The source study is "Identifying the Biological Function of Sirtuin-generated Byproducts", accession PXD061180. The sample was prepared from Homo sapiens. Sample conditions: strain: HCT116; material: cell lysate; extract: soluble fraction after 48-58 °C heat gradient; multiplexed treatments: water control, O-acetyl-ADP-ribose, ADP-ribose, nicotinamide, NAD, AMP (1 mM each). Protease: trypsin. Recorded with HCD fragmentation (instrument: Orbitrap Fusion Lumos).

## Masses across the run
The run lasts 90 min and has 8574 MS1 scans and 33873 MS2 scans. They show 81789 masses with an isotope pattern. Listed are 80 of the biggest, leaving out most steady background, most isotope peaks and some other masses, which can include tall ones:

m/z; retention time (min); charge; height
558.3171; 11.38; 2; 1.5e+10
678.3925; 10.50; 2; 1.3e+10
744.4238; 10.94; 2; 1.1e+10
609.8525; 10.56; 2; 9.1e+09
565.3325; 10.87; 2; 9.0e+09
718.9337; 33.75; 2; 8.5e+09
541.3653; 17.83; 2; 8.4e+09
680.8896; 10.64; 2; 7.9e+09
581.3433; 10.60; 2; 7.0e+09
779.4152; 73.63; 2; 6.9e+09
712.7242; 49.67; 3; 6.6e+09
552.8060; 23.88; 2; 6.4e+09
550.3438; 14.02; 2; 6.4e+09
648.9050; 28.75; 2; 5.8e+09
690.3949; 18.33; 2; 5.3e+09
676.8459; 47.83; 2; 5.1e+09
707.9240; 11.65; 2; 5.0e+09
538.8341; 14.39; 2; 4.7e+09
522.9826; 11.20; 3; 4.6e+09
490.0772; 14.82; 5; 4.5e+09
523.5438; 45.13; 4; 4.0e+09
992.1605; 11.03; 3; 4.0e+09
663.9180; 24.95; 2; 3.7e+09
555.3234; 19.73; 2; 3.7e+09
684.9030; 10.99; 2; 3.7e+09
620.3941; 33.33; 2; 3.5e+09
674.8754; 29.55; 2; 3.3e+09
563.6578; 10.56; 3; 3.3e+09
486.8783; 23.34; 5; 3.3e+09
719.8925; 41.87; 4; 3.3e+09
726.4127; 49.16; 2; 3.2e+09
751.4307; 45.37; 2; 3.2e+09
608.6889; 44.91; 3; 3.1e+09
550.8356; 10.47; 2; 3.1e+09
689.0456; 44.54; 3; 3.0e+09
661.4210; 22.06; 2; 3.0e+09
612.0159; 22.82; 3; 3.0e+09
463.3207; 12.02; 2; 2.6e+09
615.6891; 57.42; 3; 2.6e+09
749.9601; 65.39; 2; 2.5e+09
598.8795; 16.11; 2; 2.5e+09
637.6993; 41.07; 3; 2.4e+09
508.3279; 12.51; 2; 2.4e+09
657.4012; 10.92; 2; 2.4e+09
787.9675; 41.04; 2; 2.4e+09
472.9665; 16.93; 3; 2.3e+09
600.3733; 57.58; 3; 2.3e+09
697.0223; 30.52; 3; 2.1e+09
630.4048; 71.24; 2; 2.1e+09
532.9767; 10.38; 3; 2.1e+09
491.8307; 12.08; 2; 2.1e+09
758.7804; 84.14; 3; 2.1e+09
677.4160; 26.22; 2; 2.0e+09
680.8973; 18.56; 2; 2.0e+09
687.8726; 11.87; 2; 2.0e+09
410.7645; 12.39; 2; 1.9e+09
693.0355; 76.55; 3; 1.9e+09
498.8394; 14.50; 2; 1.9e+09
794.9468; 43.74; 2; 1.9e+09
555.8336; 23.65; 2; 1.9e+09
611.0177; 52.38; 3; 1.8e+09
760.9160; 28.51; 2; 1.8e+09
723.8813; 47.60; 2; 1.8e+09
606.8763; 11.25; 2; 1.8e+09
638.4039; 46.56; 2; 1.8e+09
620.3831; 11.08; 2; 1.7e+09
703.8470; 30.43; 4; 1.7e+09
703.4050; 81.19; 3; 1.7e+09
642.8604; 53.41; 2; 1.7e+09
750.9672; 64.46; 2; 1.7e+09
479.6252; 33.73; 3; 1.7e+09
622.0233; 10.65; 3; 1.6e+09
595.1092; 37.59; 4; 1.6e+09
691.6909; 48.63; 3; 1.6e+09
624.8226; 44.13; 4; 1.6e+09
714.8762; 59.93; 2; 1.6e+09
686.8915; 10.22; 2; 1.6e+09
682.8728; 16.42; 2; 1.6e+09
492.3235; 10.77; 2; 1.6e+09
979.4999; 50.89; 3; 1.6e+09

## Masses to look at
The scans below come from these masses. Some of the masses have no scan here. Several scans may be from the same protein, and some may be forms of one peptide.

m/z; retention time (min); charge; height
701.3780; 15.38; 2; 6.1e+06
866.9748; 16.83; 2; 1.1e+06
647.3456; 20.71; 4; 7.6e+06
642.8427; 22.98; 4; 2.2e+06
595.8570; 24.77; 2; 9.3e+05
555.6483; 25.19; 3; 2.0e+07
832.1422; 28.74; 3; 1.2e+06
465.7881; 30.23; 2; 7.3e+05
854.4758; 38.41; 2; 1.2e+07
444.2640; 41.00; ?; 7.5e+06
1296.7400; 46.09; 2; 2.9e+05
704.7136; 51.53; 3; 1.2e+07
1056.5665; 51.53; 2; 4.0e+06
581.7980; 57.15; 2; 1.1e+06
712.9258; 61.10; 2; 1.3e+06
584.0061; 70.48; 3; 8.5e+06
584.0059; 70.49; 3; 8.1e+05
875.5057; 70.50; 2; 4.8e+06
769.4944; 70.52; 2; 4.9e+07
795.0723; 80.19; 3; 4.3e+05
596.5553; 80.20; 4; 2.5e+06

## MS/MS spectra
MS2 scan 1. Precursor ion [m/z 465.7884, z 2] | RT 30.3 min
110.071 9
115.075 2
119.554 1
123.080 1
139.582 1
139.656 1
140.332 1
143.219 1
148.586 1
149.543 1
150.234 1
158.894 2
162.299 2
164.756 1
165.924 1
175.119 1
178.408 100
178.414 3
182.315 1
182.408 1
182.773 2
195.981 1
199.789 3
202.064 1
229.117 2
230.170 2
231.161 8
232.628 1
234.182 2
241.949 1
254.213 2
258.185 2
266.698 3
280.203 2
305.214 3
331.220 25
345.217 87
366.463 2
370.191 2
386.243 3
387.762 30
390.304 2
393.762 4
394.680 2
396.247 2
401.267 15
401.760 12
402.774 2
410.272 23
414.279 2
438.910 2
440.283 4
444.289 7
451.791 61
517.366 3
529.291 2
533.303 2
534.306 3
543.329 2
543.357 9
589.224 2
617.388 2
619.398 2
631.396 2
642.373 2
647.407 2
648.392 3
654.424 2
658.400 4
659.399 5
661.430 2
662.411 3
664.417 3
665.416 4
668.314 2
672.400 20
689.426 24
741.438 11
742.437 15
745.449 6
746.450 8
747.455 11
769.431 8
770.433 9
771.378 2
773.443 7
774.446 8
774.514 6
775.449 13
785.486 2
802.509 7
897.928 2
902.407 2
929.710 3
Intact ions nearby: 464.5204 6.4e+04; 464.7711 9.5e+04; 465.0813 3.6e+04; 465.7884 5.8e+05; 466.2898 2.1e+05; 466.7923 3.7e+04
Ranking: no peptide assigned

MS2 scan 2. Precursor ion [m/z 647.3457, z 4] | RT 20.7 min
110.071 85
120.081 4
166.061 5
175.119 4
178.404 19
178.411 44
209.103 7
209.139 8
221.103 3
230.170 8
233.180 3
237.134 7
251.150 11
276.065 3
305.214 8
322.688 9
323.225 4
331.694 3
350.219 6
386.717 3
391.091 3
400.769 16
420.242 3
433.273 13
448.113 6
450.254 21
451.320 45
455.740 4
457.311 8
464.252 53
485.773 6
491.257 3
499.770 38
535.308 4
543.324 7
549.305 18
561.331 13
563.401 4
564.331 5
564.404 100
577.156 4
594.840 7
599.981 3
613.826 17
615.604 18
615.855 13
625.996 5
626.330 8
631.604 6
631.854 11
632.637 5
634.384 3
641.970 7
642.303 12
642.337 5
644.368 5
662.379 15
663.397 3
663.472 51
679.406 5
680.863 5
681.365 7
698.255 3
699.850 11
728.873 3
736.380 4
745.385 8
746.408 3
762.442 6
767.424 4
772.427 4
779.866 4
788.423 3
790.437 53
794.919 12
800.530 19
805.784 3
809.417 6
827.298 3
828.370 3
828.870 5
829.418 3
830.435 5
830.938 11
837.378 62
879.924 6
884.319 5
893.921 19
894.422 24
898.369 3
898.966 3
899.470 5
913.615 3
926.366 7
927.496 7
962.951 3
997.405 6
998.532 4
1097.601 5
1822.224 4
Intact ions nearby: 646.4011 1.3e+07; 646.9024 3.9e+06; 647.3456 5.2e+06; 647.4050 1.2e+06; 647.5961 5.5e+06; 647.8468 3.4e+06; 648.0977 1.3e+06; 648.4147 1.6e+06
Ranking:
1. [TMTpro]-QQTQHAVEGDC[Carbamidomethyl]DIHVLK[TMTpro]	0.99
Matched peaks: y_1 = 451.320; y_2 = 564.404; y_3 = 663.472; y_4 = 800.530; y_4(2+) = 400.769; y_5 = 913.615; y_5(2+) = 457.311; y_7(2+) = 594.840; y_9(2+) = 680.863; y_10(2+) = 745.385; y_11(2+) = 794.919; y_12(2+) = 830.435; y_13(2+) = 898.966; b_1 = 433.273; b_2 = 561.331; b_3 = 662.379; b_4 = 790.437; b_5 = 927.496; b_5(2+) = 464.252; b_6 = 998.532; b_6(2+) = 499.770; b_7 = 1097.601; b_7(2+) = 549.305; b_8(2+) = 613.826; b_9(2+) = 642.337; b_10(2+) = 699.850; b_11(2+) = 779.866; b_12(2+) = 837.378; b_13(2+) = 893.921; b_14(3+) = 641.970; y_10-H2O(2+) = 736.380; b_2-H2O = 543.324; b_3-H2O = 644.368; b_4-H2O = 772.427; b_5-NH3(2+) = 455.740; b_6-NH3(2+) = 491.257; b_12-H2O(2+) = 828.370; b_12-NH3(2+) = 828.870; a_3 = 634.384; a_4 = 762.442; internal-HA = 209.103; internal-HV-CO = 209.139; internal-HV = 237.134; internal-IH = 251.150; internal-DC[Carbamidomethyl] = 276.065; internal-IHV = 350.219; internal-DC[Carbamidomethyl]D = 391.091; internal-GDC[Carbamidomethyl]D = 448.113; immonium H = 110.071; tag ion = 305.214; b_14(3+) isotope = 642.303; y_9(2+) isotope = 681.365; b_13(2+) isotope = 894.422; y_13(2+) isotope = 899.470

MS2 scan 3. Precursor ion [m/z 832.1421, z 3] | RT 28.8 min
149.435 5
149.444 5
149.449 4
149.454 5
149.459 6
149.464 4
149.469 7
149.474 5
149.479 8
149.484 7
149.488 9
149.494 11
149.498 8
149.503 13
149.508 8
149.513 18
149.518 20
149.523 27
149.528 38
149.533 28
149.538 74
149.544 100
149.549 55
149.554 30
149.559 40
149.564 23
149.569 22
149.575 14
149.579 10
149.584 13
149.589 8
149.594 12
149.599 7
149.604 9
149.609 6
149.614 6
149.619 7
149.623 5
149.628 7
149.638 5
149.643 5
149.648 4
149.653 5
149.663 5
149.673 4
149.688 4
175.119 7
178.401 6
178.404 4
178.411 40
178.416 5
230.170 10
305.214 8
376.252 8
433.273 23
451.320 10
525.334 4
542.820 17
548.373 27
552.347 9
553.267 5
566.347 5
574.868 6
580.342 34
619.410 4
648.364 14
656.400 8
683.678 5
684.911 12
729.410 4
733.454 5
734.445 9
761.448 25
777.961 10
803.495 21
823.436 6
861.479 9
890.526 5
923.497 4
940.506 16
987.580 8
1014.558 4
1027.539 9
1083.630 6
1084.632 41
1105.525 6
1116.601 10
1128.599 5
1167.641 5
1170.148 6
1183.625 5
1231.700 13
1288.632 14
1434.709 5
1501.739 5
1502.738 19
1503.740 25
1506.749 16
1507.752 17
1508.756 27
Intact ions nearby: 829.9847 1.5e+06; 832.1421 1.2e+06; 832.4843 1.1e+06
Ranking:
1. [TMTpro]-NK[TMTpro]PTVYGVSPNYDK[TMTpro]	0.90
Matched peaks: y_1 = 451.320; y_2 = 566.347; y_3 = 729.410; y_5 = 940.506; y_6 = 1027.539; y_8 = 1183.625; b_4(2+) = 525.334; b_5(2+) = 574.868; b_6(2+) = 656.400; b_7(2+) = 684.911; b_8(2+) = 734.445; b_9(2+) = 777.961; tag ion = 305.214
Likely interfering peptide: [TMTpro]-QFPPSPSAPK[TMTpro] [z=2] - y_2 = 548.373; b_2 = 580.342; y_3 = 619.410; y_5 = 803.495; b_5 = 861.479; y_6 = 890.526; y_7 = 987.580; y_8 = 1084.632; b_8 = 1116.601; y_9 = 1231.700

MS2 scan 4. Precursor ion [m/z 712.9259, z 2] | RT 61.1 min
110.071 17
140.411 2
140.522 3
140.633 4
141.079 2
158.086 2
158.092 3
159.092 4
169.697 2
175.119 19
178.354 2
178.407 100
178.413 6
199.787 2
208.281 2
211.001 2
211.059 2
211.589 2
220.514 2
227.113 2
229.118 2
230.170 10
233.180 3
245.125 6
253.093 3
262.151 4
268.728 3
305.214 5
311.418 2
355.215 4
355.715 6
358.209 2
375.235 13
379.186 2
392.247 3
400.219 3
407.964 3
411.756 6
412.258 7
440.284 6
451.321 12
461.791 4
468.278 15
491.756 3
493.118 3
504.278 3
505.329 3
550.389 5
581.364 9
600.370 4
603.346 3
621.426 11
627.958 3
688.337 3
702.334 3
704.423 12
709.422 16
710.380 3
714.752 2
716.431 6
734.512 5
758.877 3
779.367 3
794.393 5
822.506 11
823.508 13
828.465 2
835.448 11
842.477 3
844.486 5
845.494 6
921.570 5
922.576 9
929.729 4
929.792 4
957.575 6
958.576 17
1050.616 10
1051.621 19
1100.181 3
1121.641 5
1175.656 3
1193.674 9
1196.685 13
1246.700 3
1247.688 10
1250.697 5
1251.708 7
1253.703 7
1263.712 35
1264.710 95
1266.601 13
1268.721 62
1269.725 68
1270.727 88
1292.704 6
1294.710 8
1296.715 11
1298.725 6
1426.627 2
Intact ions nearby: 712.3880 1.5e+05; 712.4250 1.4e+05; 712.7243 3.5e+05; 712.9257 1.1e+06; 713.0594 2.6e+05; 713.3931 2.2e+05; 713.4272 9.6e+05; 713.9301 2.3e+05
Ranking:
1. [TMTpro]-YLQLVEISR	0.99
Matched peaks: y_1 = 175.119; y_2 = 262.151; y_3 = 375.235; y_4 = 504.278; y_5 = 603.346; y_6 = 716.431; y_7 = 844.486; y_8 = 957.575; b_1 = 468.278; b_2 = 581.364; b_3 = 709.422; b_4 = 822.506; b_5 = 921.570; b_6 = 1050.616; y_1-NH3 = 158.092; y_2-NH3 = 245.125; y_3-NH3 = 358.209; a_1 = 440.284; tag ion = 305.214

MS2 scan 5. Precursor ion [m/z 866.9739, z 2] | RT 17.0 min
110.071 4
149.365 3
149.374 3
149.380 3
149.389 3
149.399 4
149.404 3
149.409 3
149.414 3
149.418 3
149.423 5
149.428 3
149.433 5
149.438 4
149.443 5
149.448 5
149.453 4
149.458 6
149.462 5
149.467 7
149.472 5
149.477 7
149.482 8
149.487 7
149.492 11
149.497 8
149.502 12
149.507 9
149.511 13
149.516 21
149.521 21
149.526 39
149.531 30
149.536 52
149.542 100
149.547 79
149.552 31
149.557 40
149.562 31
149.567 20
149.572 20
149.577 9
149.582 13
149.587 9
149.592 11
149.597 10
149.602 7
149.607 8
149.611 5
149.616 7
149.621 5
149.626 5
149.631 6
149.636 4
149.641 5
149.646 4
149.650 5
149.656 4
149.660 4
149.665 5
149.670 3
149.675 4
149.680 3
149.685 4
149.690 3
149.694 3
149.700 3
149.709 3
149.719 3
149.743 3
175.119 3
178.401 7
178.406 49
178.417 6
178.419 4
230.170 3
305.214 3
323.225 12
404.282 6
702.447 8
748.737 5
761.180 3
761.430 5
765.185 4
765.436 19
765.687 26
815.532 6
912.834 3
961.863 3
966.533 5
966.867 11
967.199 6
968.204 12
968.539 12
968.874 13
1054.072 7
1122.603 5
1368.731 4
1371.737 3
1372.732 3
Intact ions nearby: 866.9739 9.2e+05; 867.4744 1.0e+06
Ranking: not identified

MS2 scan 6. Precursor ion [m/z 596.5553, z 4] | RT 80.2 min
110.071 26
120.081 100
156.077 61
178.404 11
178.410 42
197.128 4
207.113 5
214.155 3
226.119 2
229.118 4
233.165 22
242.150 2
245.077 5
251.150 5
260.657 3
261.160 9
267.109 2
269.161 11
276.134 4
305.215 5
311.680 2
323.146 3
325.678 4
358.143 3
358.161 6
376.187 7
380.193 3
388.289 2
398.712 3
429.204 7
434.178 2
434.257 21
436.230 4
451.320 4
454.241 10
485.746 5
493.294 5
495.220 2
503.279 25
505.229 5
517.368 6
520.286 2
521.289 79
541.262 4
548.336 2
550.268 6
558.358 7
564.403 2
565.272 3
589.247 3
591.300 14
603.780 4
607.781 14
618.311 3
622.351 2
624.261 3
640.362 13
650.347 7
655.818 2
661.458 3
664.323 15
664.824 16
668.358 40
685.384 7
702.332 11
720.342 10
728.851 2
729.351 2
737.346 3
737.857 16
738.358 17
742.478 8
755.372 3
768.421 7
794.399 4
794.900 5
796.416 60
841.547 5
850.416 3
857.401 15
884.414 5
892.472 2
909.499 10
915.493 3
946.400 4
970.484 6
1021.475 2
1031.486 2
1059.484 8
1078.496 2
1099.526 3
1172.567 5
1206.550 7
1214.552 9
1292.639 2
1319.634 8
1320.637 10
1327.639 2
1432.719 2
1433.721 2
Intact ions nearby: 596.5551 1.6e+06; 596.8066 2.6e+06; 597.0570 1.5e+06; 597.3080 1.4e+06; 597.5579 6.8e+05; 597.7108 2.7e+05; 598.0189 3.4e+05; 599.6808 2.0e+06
Ranking:
1. [TMTpro]-ESFQIFLDELHEHGQLH	0.99
Matched peaks: y_1 = 156.077; y_2 = 269.161; y_4 = 454.241; y_5 = 591.300; y_6 = 720.342; y_7 = 857.401; y_7(2+) = 429.204; y_8 = 970.484; y_8(2+) = 485.746; y_9 = 1099.526; y_9(2+) = 550.268; y_10 = 1214.552; y_10(2+) = 607.781; y_11 = 1327.639; y_11(2+) = 664.323; y_12(2+) = 737.857; y_13(2+) = 794.399; b_1 = 434.257; b_2 = 521.289; b_3 = 668.358; b_4 = 796.416; b_5 = 909.499; y_2-H2O = 251.150; y_3-NH3 = 380.193; y_4-H2O = 436.230; y_6-H2O = 702.332; y_9-H2O(2+) = 541.262; y_12-H2O(2+) = 728.851; b_2-H2O = 503.279; b_3-H2O = 650.347; b_5-NH3 = 892.472; a_2 = 493.294; a_3 = 640.362; a_4 = 768.421; internal-QI-CO = 214.155; internal-LD = 229.118; internal-IF-CO = 233.165; internal-QI = 242.150; internal-DE = 245.077; internal-IF = 261.160; internal-HE = 267.109; internal-FQ = 276.134; internal-HGQ = 323.146; internal-LDE = 358.161; internal-FLD = 376.187; internal-DELH = 495.220; internal-FLDE = 505.229; immonium H = 110.071; immonium F = 120.081; tag ion = 305.215; y_11(2+) isotope = 664.824; y_12-H2O(2+) isotope = 729.351; y_12(2+) isotope = 738.358; y_13(2+) isotope = 794.900

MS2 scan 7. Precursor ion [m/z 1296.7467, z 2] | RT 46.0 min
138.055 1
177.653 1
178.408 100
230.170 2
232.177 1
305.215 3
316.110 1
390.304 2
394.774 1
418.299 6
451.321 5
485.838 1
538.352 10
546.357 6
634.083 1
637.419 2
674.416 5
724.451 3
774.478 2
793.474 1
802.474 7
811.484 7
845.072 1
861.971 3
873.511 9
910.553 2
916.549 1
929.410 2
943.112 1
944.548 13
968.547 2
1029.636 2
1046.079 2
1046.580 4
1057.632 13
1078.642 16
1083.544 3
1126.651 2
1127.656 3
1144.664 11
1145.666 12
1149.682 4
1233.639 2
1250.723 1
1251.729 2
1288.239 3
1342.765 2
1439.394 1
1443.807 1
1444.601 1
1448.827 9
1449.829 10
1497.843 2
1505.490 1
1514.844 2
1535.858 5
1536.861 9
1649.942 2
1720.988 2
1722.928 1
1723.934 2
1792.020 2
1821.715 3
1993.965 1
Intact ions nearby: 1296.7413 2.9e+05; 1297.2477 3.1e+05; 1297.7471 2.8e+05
Ranking:
1. [TMTpro]-LQQQAALSPTTAPAVSSVSK[TMTpro]	0.99
Matched peaks: y_1 = 451.321; y_2 = 538.352; y_3 = 637.419; y_4 = 724.451; y_5 = 811.484; y_6 = 910.553; y_8 = 1078.642; y_9 = 1149.682; y_10 = 1250.723; y_12 = 1448.827; y_13 = 1535.858; b_1 = 418.299; b_2 = 546.357; b_3 = 674.416; b_4 = 802.474; b_5 = 873.511; b_6 = 944.548; b_7 = 1057.632; b_8 = 1144.664; b_10 = 1342.765; b_11 = 1443.807; b_12 = 1514.844; y_5-H2O = 793.474; b_8-H2O = 1126.651; a_1 = 390.304; a_4 = 774.478; a_6 = 916.549; a_7 = 1029.636; precursor-NH3(2+) = 1288.239; tag ion = 305.215; b_8-H2O isotope = 1127.656; b_8 isotope = 1145.666; y_10 isotope = 1251.729; y_12 isotope = 1449.829

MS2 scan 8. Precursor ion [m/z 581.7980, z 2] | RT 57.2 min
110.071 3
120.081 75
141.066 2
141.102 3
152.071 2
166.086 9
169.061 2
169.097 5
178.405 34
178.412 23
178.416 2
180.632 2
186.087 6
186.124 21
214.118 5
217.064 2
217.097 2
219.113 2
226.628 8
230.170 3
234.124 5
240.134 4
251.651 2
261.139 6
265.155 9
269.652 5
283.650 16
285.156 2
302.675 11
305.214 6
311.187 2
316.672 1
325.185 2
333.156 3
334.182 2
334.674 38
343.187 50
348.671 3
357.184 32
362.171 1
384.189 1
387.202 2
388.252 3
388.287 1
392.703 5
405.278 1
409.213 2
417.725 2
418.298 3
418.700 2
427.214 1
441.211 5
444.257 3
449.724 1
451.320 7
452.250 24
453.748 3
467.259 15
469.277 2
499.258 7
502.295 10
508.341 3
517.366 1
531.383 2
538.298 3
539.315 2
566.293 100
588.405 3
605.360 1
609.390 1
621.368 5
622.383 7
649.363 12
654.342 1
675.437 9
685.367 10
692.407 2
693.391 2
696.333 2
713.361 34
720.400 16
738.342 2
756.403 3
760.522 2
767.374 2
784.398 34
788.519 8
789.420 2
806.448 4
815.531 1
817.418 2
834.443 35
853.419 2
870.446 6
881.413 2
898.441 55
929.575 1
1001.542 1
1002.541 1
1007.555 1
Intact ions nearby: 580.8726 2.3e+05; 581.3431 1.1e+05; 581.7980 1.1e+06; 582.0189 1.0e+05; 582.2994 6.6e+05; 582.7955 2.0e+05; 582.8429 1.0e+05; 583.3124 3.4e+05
Ranking:
1. [TMTpro]-M[Oxidation]NFANVF	0.99
Matched peaks: y_1 = 166.086; y_2 = 265.155; b_1 = 452.250; b_2 = 566.293; b_3 = 713.361; b_4 = 784.398; b_5 = 898.441; y_3-NH3 = 362.171; b_2-CH4SO = 502.295; b_3-CH4SO = 649.363; b_3-NH3 = 696.333; b_4-CH4SO = 720.400; b_4-NH3 = 767.374; b_5-CH4SO = 834.443; b_5-NH3 = 881.413; a_2 = 538.298; a_3 = 685.367; a_4 = 756.403; a_5 = 870.446; internal-AN = 186.087; internal-NV-CO = 186.124; internal-NV = 214.118; internal-FA = 219.113; internal-ANV = 285.156; internal-NFA = 333.156; immonium F = 120.081; tag ion = 305.214

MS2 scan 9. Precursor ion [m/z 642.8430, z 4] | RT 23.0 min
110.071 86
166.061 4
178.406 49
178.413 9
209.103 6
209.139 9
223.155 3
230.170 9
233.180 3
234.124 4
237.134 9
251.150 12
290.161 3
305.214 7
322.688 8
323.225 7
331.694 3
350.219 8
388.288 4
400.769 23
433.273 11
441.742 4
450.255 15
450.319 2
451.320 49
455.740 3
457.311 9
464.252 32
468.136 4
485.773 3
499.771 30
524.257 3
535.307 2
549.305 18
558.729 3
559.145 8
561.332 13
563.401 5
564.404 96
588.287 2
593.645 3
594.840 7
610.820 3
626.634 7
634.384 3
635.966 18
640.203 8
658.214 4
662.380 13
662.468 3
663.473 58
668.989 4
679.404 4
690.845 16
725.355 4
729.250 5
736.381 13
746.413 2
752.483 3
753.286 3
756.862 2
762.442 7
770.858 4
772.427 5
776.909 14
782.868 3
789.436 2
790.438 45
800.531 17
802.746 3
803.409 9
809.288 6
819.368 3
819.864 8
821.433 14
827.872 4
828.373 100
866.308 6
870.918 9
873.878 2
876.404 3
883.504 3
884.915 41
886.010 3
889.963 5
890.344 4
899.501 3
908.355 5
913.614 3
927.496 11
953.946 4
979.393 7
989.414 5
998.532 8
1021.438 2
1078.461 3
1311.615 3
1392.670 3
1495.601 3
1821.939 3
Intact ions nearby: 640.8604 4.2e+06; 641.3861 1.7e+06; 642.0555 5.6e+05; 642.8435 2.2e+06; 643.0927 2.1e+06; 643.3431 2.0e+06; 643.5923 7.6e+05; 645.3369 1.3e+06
Against scan 2, this peptide measures about 18.01 Da lighter. The peaks in common include scan 2's y_1, y_2, y_3, y_4, y_4(2+), y_5, y_5(2+) and y_7(2+). Shifted by that mass, divided by the ion's charge: that scan's b_10(2+) to 690.845, b_11(2+) to 770.858, b_12(2+) to 828.373, b_13(2+) to 884.915, b_14(3+) to 635.966.
Ranking:
1. [TMTpro]-QQTQHAVEGD[Dehydrated]C[Carbamidomethyl]DIHVLK[TMTpro]	0.55
2. [TMTpro]-QQTQHAVE[Dehydrated]GDC[Carbamidomethyl]DIHVLK[TMTpro]	0.30
Matched peaks, taking the likeliest candidate: y_1 = 451.320; y_2 = 564.404; y_3 = 663.473; y_4 = 800.531; y_4(2+) = 400.769; y_5 = 913.614; y_5(2+) = 457.311; y_7(2+) = 594.840; y_10(2+) = 736.381; y_12(2+) = 821.433; y_13(2+) = 889.963; y_13(3+) = 593.645; b_1 = 433.273; b_2 = 561.332; b_3 = 662.380; b_4 = 790.438; b_5 = 927.496; b_5(2+) = 464.252; b_6 = 998.532; b_6(2+) = 499.771; b_7(2+) = 549.305; b_10(2+) = 690.845; b_11(2+) = 770.858; b_12(2+) = 828.373; b_13(2+) = 884.915; b_14(3+) = 635.966; b_15(3+) = 668.989; y_11-H2O(2+) = 776.909; b_4-H2O = 772.427; b_5-NH3(2+) = 455.740; b_12-H2O(2+) = 819.368; b_12-NH3(2+) = 819.864; b_13-NH3(2+) = 876.404; a_3 = 634.384; a_4 = 762.442; a_5 = 899.501; internal-HA = 209.103; internal-HV-CO = 209.139; internal-IH-CO = 223.155; internal-HV = 237.134; internal-IH = 251.150; internal-IHV = 350.219; immonium H = 110.071; tag ion = 305.214

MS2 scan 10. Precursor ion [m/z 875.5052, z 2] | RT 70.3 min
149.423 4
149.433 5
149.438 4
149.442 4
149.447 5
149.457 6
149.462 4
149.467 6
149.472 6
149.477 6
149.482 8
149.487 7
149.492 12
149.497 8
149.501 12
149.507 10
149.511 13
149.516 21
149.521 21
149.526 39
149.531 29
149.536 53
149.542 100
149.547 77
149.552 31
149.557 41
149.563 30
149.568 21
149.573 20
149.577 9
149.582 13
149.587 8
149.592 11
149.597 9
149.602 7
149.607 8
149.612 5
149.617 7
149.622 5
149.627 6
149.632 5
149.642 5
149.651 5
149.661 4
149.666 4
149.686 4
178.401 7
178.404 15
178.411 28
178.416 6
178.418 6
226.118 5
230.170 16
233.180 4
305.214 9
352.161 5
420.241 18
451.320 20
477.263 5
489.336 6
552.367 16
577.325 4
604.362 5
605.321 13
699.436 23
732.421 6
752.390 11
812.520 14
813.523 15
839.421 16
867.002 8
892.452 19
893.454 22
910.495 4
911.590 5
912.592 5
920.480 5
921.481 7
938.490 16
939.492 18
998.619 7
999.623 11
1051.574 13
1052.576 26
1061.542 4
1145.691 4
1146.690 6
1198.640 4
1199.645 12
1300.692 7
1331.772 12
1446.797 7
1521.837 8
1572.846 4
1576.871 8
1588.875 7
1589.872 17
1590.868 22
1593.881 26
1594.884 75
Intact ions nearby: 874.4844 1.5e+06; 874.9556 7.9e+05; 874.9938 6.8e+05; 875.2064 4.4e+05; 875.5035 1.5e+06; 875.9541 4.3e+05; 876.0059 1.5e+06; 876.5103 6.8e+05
Ranking:
1. [TMTpro]-DGQFSVLFTK[TMTpro]	0.99
Matched peaks: y_1 = 451.320; y_2 = 552.367; y_3 = 699.436; y_4 = 812.520; y_5 = 911.590; y_6 = 998.619; y_7 = 1145.691; b_1 = 420.241; b_2 = 477.263; b_3 = 605.321; b_4 = 752.390; b_5 = 839.421; b_6 = 938.490; b_7 = 1051.574; b_8 = 1198.640; b_6-H2O = 920.480; a_3 = 577.325; a_6 = 910.495; tag ion = 305.214; b_6 isotope = 939.492

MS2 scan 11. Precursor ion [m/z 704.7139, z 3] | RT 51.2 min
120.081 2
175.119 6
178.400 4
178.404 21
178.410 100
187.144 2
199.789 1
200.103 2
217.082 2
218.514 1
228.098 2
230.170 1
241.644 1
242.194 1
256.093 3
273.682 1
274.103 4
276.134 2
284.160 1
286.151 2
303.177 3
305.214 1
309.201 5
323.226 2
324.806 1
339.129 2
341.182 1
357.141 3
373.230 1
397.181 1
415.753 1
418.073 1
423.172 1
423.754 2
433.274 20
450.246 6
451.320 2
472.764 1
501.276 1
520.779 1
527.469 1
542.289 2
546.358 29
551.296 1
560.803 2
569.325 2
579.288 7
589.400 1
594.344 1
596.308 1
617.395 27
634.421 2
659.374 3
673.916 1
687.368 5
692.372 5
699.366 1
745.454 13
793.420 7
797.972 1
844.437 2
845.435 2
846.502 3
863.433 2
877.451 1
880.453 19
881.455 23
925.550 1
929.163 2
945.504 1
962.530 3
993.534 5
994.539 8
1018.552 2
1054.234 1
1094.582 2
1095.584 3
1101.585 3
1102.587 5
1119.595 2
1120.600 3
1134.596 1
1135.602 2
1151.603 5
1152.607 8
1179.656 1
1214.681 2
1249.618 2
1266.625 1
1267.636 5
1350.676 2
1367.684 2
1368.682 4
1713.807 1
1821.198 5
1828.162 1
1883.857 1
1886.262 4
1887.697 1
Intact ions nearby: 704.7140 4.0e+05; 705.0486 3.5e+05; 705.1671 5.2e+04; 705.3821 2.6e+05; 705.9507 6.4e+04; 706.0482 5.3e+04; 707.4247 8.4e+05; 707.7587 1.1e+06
Ranking:
1. [TMTpro]-QLAQTDGTLSTLEFQR	0.99
Matched peaks: y_1 = 175.119; y_2 = 303.177; y_3 = 450.246; y_4 = 579.288; y_5 = 692.372; y_6 = 793.420; y_7 = 880.453; y_8 = 993.534; y_9 = 1094.582; y_10 = 1151.603; y_11 = 1266.625; y_12 = 1367.684; b_1 = 433.274; b_2 = 546.358; b_3 = 617.395; b_4 = 745.454; b_5 = 846.502; b_7 = 1018.552; b_8 = 1119.595; y_2-NH3 = 286.151; y_7-NH3 = 863.433; b_8-H2O = 1101.585; a_3 = 589.400; internal-TDG-H2O = 256.093; internal-TDG = 274.103; immonium F = 120.081; tag ion = 305.214; y_9 isotope = 1095.584; b_8 isotope = 1120.600

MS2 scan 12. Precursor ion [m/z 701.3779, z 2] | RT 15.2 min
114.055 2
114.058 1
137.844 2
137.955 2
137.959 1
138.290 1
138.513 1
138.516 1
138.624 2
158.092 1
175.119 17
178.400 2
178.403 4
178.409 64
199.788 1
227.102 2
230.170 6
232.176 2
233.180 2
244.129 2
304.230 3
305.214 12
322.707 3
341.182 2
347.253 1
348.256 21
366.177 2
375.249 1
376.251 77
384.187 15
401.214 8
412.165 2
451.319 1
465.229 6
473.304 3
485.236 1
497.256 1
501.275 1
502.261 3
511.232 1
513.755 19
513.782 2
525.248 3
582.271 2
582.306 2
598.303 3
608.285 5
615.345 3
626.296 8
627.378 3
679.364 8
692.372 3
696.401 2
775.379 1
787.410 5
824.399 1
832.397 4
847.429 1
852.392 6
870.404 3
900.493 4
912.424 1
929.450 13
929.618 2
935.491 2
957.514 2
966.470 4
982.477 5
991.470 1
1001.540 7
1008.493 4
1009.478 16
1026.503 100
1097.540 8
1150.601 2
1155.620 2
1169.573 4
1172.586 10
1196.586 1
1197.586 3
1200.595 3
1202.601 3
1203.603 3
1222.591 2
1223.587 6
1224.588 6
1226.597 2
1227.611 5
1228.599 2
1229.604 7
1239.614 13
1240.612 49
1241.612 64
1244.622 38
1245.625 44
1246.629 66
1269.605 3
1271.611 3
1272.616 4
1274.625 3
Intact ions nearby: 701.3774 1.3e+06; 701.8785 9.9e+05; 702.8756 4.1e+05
Ranking:
1. [TMTpro]-APPGC[Carbamidomethyl]LTPER	0.99
Matched peaks: y_1 = 175.119; y_3 = 401.214; y_4 = 502.261; y_5 = 615.345; y_6 = 775.379; y_7 = 832.397; y_8 = 929.450; y_8(2+) = 465.229; y_9 = 1026.503; y_9(2+) = 513.755; b_1 = 376.251; b_2 = 473.304; b_4 = 627.378; b_5 = 787.410; b_6 = 900.493; b_7 = 1001.540; y_1-NH3 = 158.092; y_3-NH3 = 384.187; y_4-NH3 = 485.236; y_8-NH3 = 912.424; y_9-H2O = 1008.493; y_9-NH3 = 1009.478; a_1 = 348.256; precursor-H2O(2+) = 692.372; internal-PPGC[Carbamidomethyl] = 412.165; internal-PPGC[Carbamidomethyl]L = 525.248; internal-PPGC[Carbamidomethyl]LT = 626.296; tag ion = 305.214

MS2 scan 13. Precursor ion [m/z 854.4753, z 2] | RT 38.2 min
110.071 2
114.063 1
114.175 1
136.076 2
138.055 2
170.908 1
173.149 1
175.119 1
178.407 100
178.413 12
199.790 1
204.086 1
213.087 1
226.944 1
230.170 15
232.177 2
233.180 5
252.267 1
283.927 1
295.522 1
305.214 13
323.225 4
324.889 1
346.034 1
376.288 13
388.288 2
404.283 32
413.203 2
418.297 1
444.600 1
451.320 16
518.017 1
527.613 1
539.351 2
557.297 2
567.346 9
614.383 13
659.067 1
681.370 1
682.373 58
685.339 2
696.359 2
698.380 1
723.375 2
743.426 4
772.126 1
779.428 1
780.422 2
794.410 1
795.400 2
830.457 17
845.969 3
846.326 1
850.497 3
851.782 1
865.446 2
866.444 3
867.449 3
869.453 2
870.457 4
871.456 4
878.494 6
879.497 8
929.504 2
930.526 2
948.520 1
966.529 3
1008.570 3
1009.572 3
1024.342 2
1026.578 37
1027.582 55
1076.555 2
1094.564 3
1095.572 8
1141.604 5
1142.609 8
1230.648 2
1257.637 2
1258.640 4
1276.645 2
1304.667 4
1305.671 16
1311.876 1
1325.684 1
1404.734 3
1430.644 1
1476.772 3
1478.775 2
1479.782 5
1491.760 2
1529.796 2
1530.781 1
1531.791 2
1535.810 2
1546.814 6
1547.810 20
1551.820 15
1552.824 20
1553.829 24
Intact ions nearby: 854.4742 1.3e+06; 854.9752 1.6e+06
Ranking:
1. [TMTpro]-VYDPVSEYK[TMTpro]	0.99
Matched peaks: y_1 = 451.320; y_2 = 614.383; y_3 = 743.426; y_4 = 830.457; y_6 = 1026.578; y_7 = 1141.604; y_8 = 1304.667; b_1 = 404.283; b_2 = 567.346; b_3 = 682.373; b_4 = 779.428; b_5 = 878.494; b_7 = 1094.564; b_8 = 1257.637; y_6-H2O = 1008.570; b_7-H2O = 1076.555; a_1 = 376.288; a_2 = 539.351; a_5 = 850.497; precursor-NH3(2+) = 845.969; internal-PVSE = 413.203; immonium Y = 136.076; tag ion = 305.214; y_6-H2O isotope = 1009.572

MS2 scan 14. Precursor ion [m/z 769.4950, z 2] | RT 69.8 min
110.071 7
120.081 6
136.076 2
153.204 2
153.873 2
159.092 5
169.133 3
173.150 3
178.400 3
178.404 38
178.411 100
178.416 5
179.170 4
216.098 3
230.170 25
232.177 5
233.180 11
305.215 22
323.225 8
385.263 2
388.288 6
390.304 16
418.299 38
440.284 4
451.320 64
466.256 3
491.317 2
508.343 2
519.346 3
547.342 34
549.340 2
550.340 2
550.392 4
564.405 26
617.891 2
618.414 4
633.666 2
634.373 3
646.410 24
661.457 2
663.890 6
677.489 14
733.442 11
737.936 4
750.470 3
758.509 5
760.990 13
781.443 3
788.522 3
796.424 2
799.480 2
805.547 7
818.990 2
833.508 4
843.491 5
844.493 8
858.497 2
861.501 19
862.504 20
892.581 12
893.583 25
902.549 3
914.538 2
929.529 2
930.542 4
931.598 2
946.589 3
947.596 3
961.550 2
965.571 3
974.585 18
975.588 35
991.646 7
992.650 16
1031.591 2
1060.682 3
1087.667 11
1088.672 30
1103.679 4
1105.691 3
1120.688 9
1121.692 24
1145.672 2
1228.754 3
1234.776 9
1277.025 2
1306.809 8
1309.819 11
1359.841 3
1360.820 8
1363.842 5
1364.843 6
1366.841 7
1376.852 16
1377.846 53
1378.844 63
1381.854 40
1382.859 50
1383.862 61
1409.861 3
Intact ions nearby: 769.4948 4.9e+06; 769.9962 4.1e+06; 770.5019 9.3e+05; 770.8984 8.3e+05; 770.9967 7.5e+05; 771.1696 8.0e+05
Ranking:
1. [TMTpro]-IEVSQLLK[TMTpro]	0.50
2. [TMTpro]-LEVSQILK[TMTpro]	0.50
Matched peaks, taking the likeliest candidate: y_1 = 451.320; y_2 = 564.405; y_3 = 677.489; y_4 = 805.547; y_5 = 892.581; y_6 = 991.646; y_7 = 1120.688; b_1 = 418.299; b_2 = 547.342; b_3 = 646.410; b_4 = 733.442; b_5 = 861.501; b_6 = 974.585; b_7 = 1087.667; y_4-NH3 = 788.522; b_5-H2O = 843.491; a_1 = 390.304; a_2 = 519.346; a_3 = 618.414; a_5 = 833.508; a_6 = 946.589; tag ion = 305.215; b_5 isotope = 862.504; a_6 isotope = 947.596

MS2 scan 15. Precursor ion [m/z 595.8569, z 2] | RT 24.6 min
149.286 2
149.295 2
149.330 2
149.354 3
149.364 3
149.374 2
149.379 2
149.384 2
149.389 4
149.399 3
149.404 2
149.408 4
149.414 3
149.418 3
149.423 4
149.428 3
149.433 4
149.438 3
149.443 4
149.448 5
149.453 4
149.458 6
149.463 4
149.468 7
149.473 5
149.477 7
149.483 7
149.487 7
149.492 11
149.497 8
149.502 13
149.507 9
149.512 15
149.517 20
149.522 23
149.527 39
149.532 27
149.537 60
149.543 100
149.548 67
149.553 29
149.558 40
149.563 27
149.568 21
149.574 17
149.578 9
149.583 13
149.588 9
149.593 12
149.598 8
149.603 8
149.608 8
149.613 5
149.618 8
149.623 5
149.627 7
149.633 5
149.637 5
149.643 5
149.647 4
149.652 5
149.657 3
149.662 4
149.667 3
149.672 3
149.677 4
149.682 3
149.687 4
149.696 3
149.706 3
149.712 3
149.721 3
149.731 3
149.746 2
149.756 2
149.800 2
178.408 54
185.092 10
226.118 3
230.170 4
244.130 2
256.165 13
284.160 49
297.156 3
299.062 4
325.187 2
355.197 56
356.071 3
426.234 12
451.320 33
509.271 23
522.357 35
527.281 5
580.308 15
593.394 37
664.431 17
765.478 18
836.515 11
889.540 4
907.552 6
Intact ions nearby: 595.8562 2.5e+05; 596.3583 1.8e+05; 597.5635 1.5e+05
Ranking:
1. [Acetyl]-AAVAATAAAK[TMTpro]	0.99
Matched peaks: y_1 = 451.320; y_2 = 522.357; y_3 = 593.394; y_4 = 664.431; y_5 = 765.478; y_6 = 836.515; y_7 = 907.552; b_2 = 185.092; b_3 = 284.160; b_4 = 355.197; b_5 = 426.234; b_6 = 527.281; y_7-H2O = 889.540; b_6-H2O = 509.271; b_7-H2O = 580.308; a_3 = 256.165; internal-AAT-H2O = 226.118; internal-AAT = 244.130

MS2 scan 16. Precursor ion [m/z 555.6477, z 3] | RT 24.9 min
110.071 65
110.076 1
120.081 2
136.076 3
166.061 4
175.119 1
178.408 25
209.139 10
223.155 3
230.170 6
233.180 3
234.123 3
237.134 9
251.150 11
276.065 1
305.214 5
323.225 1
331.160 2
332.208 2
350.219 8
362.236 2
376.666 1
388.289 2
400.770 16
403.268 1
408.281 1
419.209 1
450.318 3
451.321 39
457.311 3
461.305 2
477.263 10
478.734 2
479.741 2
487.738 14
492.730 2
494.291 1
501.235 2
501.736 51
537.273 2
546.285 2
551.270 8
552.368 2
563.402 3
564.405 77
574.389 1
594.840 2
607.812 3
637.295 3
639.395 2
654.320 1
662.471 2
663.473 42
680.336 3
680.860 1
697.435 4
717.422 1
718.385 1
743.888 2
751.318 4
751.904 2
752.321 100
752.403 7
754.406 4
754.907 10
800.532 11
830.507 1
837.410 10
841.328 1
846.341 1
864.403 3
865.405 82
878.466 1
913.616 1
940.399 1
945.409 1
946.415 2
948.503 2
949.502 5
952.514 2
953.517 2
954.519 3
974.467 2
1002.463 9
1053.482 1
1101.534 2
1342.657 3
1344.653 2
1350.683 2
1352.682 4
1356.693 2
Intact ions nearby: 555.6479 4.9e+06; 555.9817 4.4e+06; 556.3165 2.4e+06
Compared with scan 2, the neutral mass is about 921.43 Da lighter. Recurring here: that scan's y_1, y_2, y_3, y_4, y_4(2+), y_5, y_5(2+) and y_7(2+).
Ranking:
1. [TMTpro]-GDC[Carbamidomethyl]DIHVLK[TMTpro]	0.99
Matched peaks: y_1 = 451.321; y_2 = 564.405; y_3 = 663.473; y_4 = 800.532; y_4(2+) = 400.770; y_5 = 913.616; y_5(2+) = 457.311; y_7(2+) = 594.840; b_1 = 362.236; b_2 = 477.263; b_3 = 637.295; b_4 = 752.321; b_5 = 865.405; b_6 = 1002.463; b_6(2+) = 501.736; b_7 = 1101.534; b_7(2+) = 551.270; b_8(2+) = 607.812; b_6-H2O(2+) = 492.730; a_5 = 837.410; a_6 = 974.467; internal-HV-CO = 209.139; internal-IH-CO = 223.155; internal-HV = 237.134; internal-IH = 251.150; internal-DC[Carbamidomethyl] = 276.065; internal-IHV = 350.219; immonium H = 110.071; tag ion = 305.214

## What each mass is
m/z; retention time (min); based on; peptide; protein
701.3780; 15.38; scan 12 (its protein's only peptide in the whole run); [TMTpro]-APPGC[Carbamidomethyl]LTPER; DGLUCY (rests on one peptide)
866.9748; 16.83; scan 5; unknown; -
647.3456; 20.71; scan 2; [TMTpro]-QQTQHAVEGDC[Carbamidomethyl]DIHVLK[TMTpro]; AHSG of Bos taurus, a contaminant
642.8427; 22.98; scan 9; [TMTpro]-QQTQHAVEGD[Dehydrated]C[Carbamidomethyl]DIHVLK[TMTpro] (site uncertain); AHSG of Bos taurus, a contaminant
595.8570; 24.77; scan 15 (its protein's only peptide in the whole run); [Acetyl]-AAVAATAAAK[TMTpro]; HACD2 (rests on one peptide)
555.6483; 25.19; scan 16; [TMTpro]-GDC[Carbamidomethyl]DIHVLK[TMTpro]; AHSG of Bos taurus, a contaminant
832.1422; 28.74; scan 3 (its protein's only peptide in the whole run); [TMTpro]-NK[TMTpro]PTVYGVSPNYDK[TMTpro]; ABL1 (rests on one peptide)
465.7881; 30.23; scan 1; unknown; -
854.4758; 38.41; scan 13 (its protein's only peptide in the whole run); [TMTpro]-VYDPVSEYK[TMTpro]; MTMR1 (rests on one peptide)
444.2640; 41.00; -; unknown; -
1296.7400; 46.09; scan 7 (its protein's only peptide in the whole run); [TMTpro]-LQQQAALSPTTAPAVSSVSK[TMTpro]; GATAD2B (rests on one peptide)
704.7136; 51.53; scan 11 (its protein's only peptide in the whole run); [TMTpro]-QLAQTDGTLSTLEFQR; CHMP4A (rests on one peptide)
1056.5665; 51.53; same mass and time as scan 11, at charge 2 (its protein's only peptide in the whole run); [TMTpro]-QLAQTDGTLSTLEFQR; CHMP4A (rests on one peptide)
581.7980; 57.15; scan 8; [TMTpro]-M[Oxidation]NFANVF; MAPK14
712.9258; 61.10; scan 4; [TMTpro]-YLQLVEISR; AHSG of Bos taurus, a contaminant
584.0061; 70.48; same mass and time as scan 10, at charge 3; [TMTpro]-DGQFSVLFTK[TMTpro]; AHSG of Bos taurus, a contaminant
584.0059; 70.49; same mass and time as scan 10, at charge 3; [TMTpro]-DGQFSVLFTK[TMTpro]; AHSG of Bos taurus, a contaminant
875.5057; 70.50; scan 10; [TMTpro]-DGQFSVLFTK[TMTpro]; AHSG of Bos taurus, a contaminant
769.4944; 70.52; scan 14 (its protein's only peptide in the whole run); [TMTpro]-IEVSQLLK[TMTpro] (I or L uncertain); CD47 (or a close relative) (rests on one peptide)
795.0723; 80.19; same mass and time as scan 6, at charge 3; [TMTpro]-ESFQIFLDELHEHGQLH; PRPF40A
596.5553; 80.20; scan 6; [TMTpro]-ESFQIFLDELHEHGQLH; PRPF40A

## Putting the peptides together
- Scans 2, 4, 9, 10 and 16: 4 peptides of Alpha-2-HS-glycoprotein (AHSG, P12763, Bos taurus), a common contaminant. These scans cover residues 104-120, 122-131 and 179-187 of its 359 residues.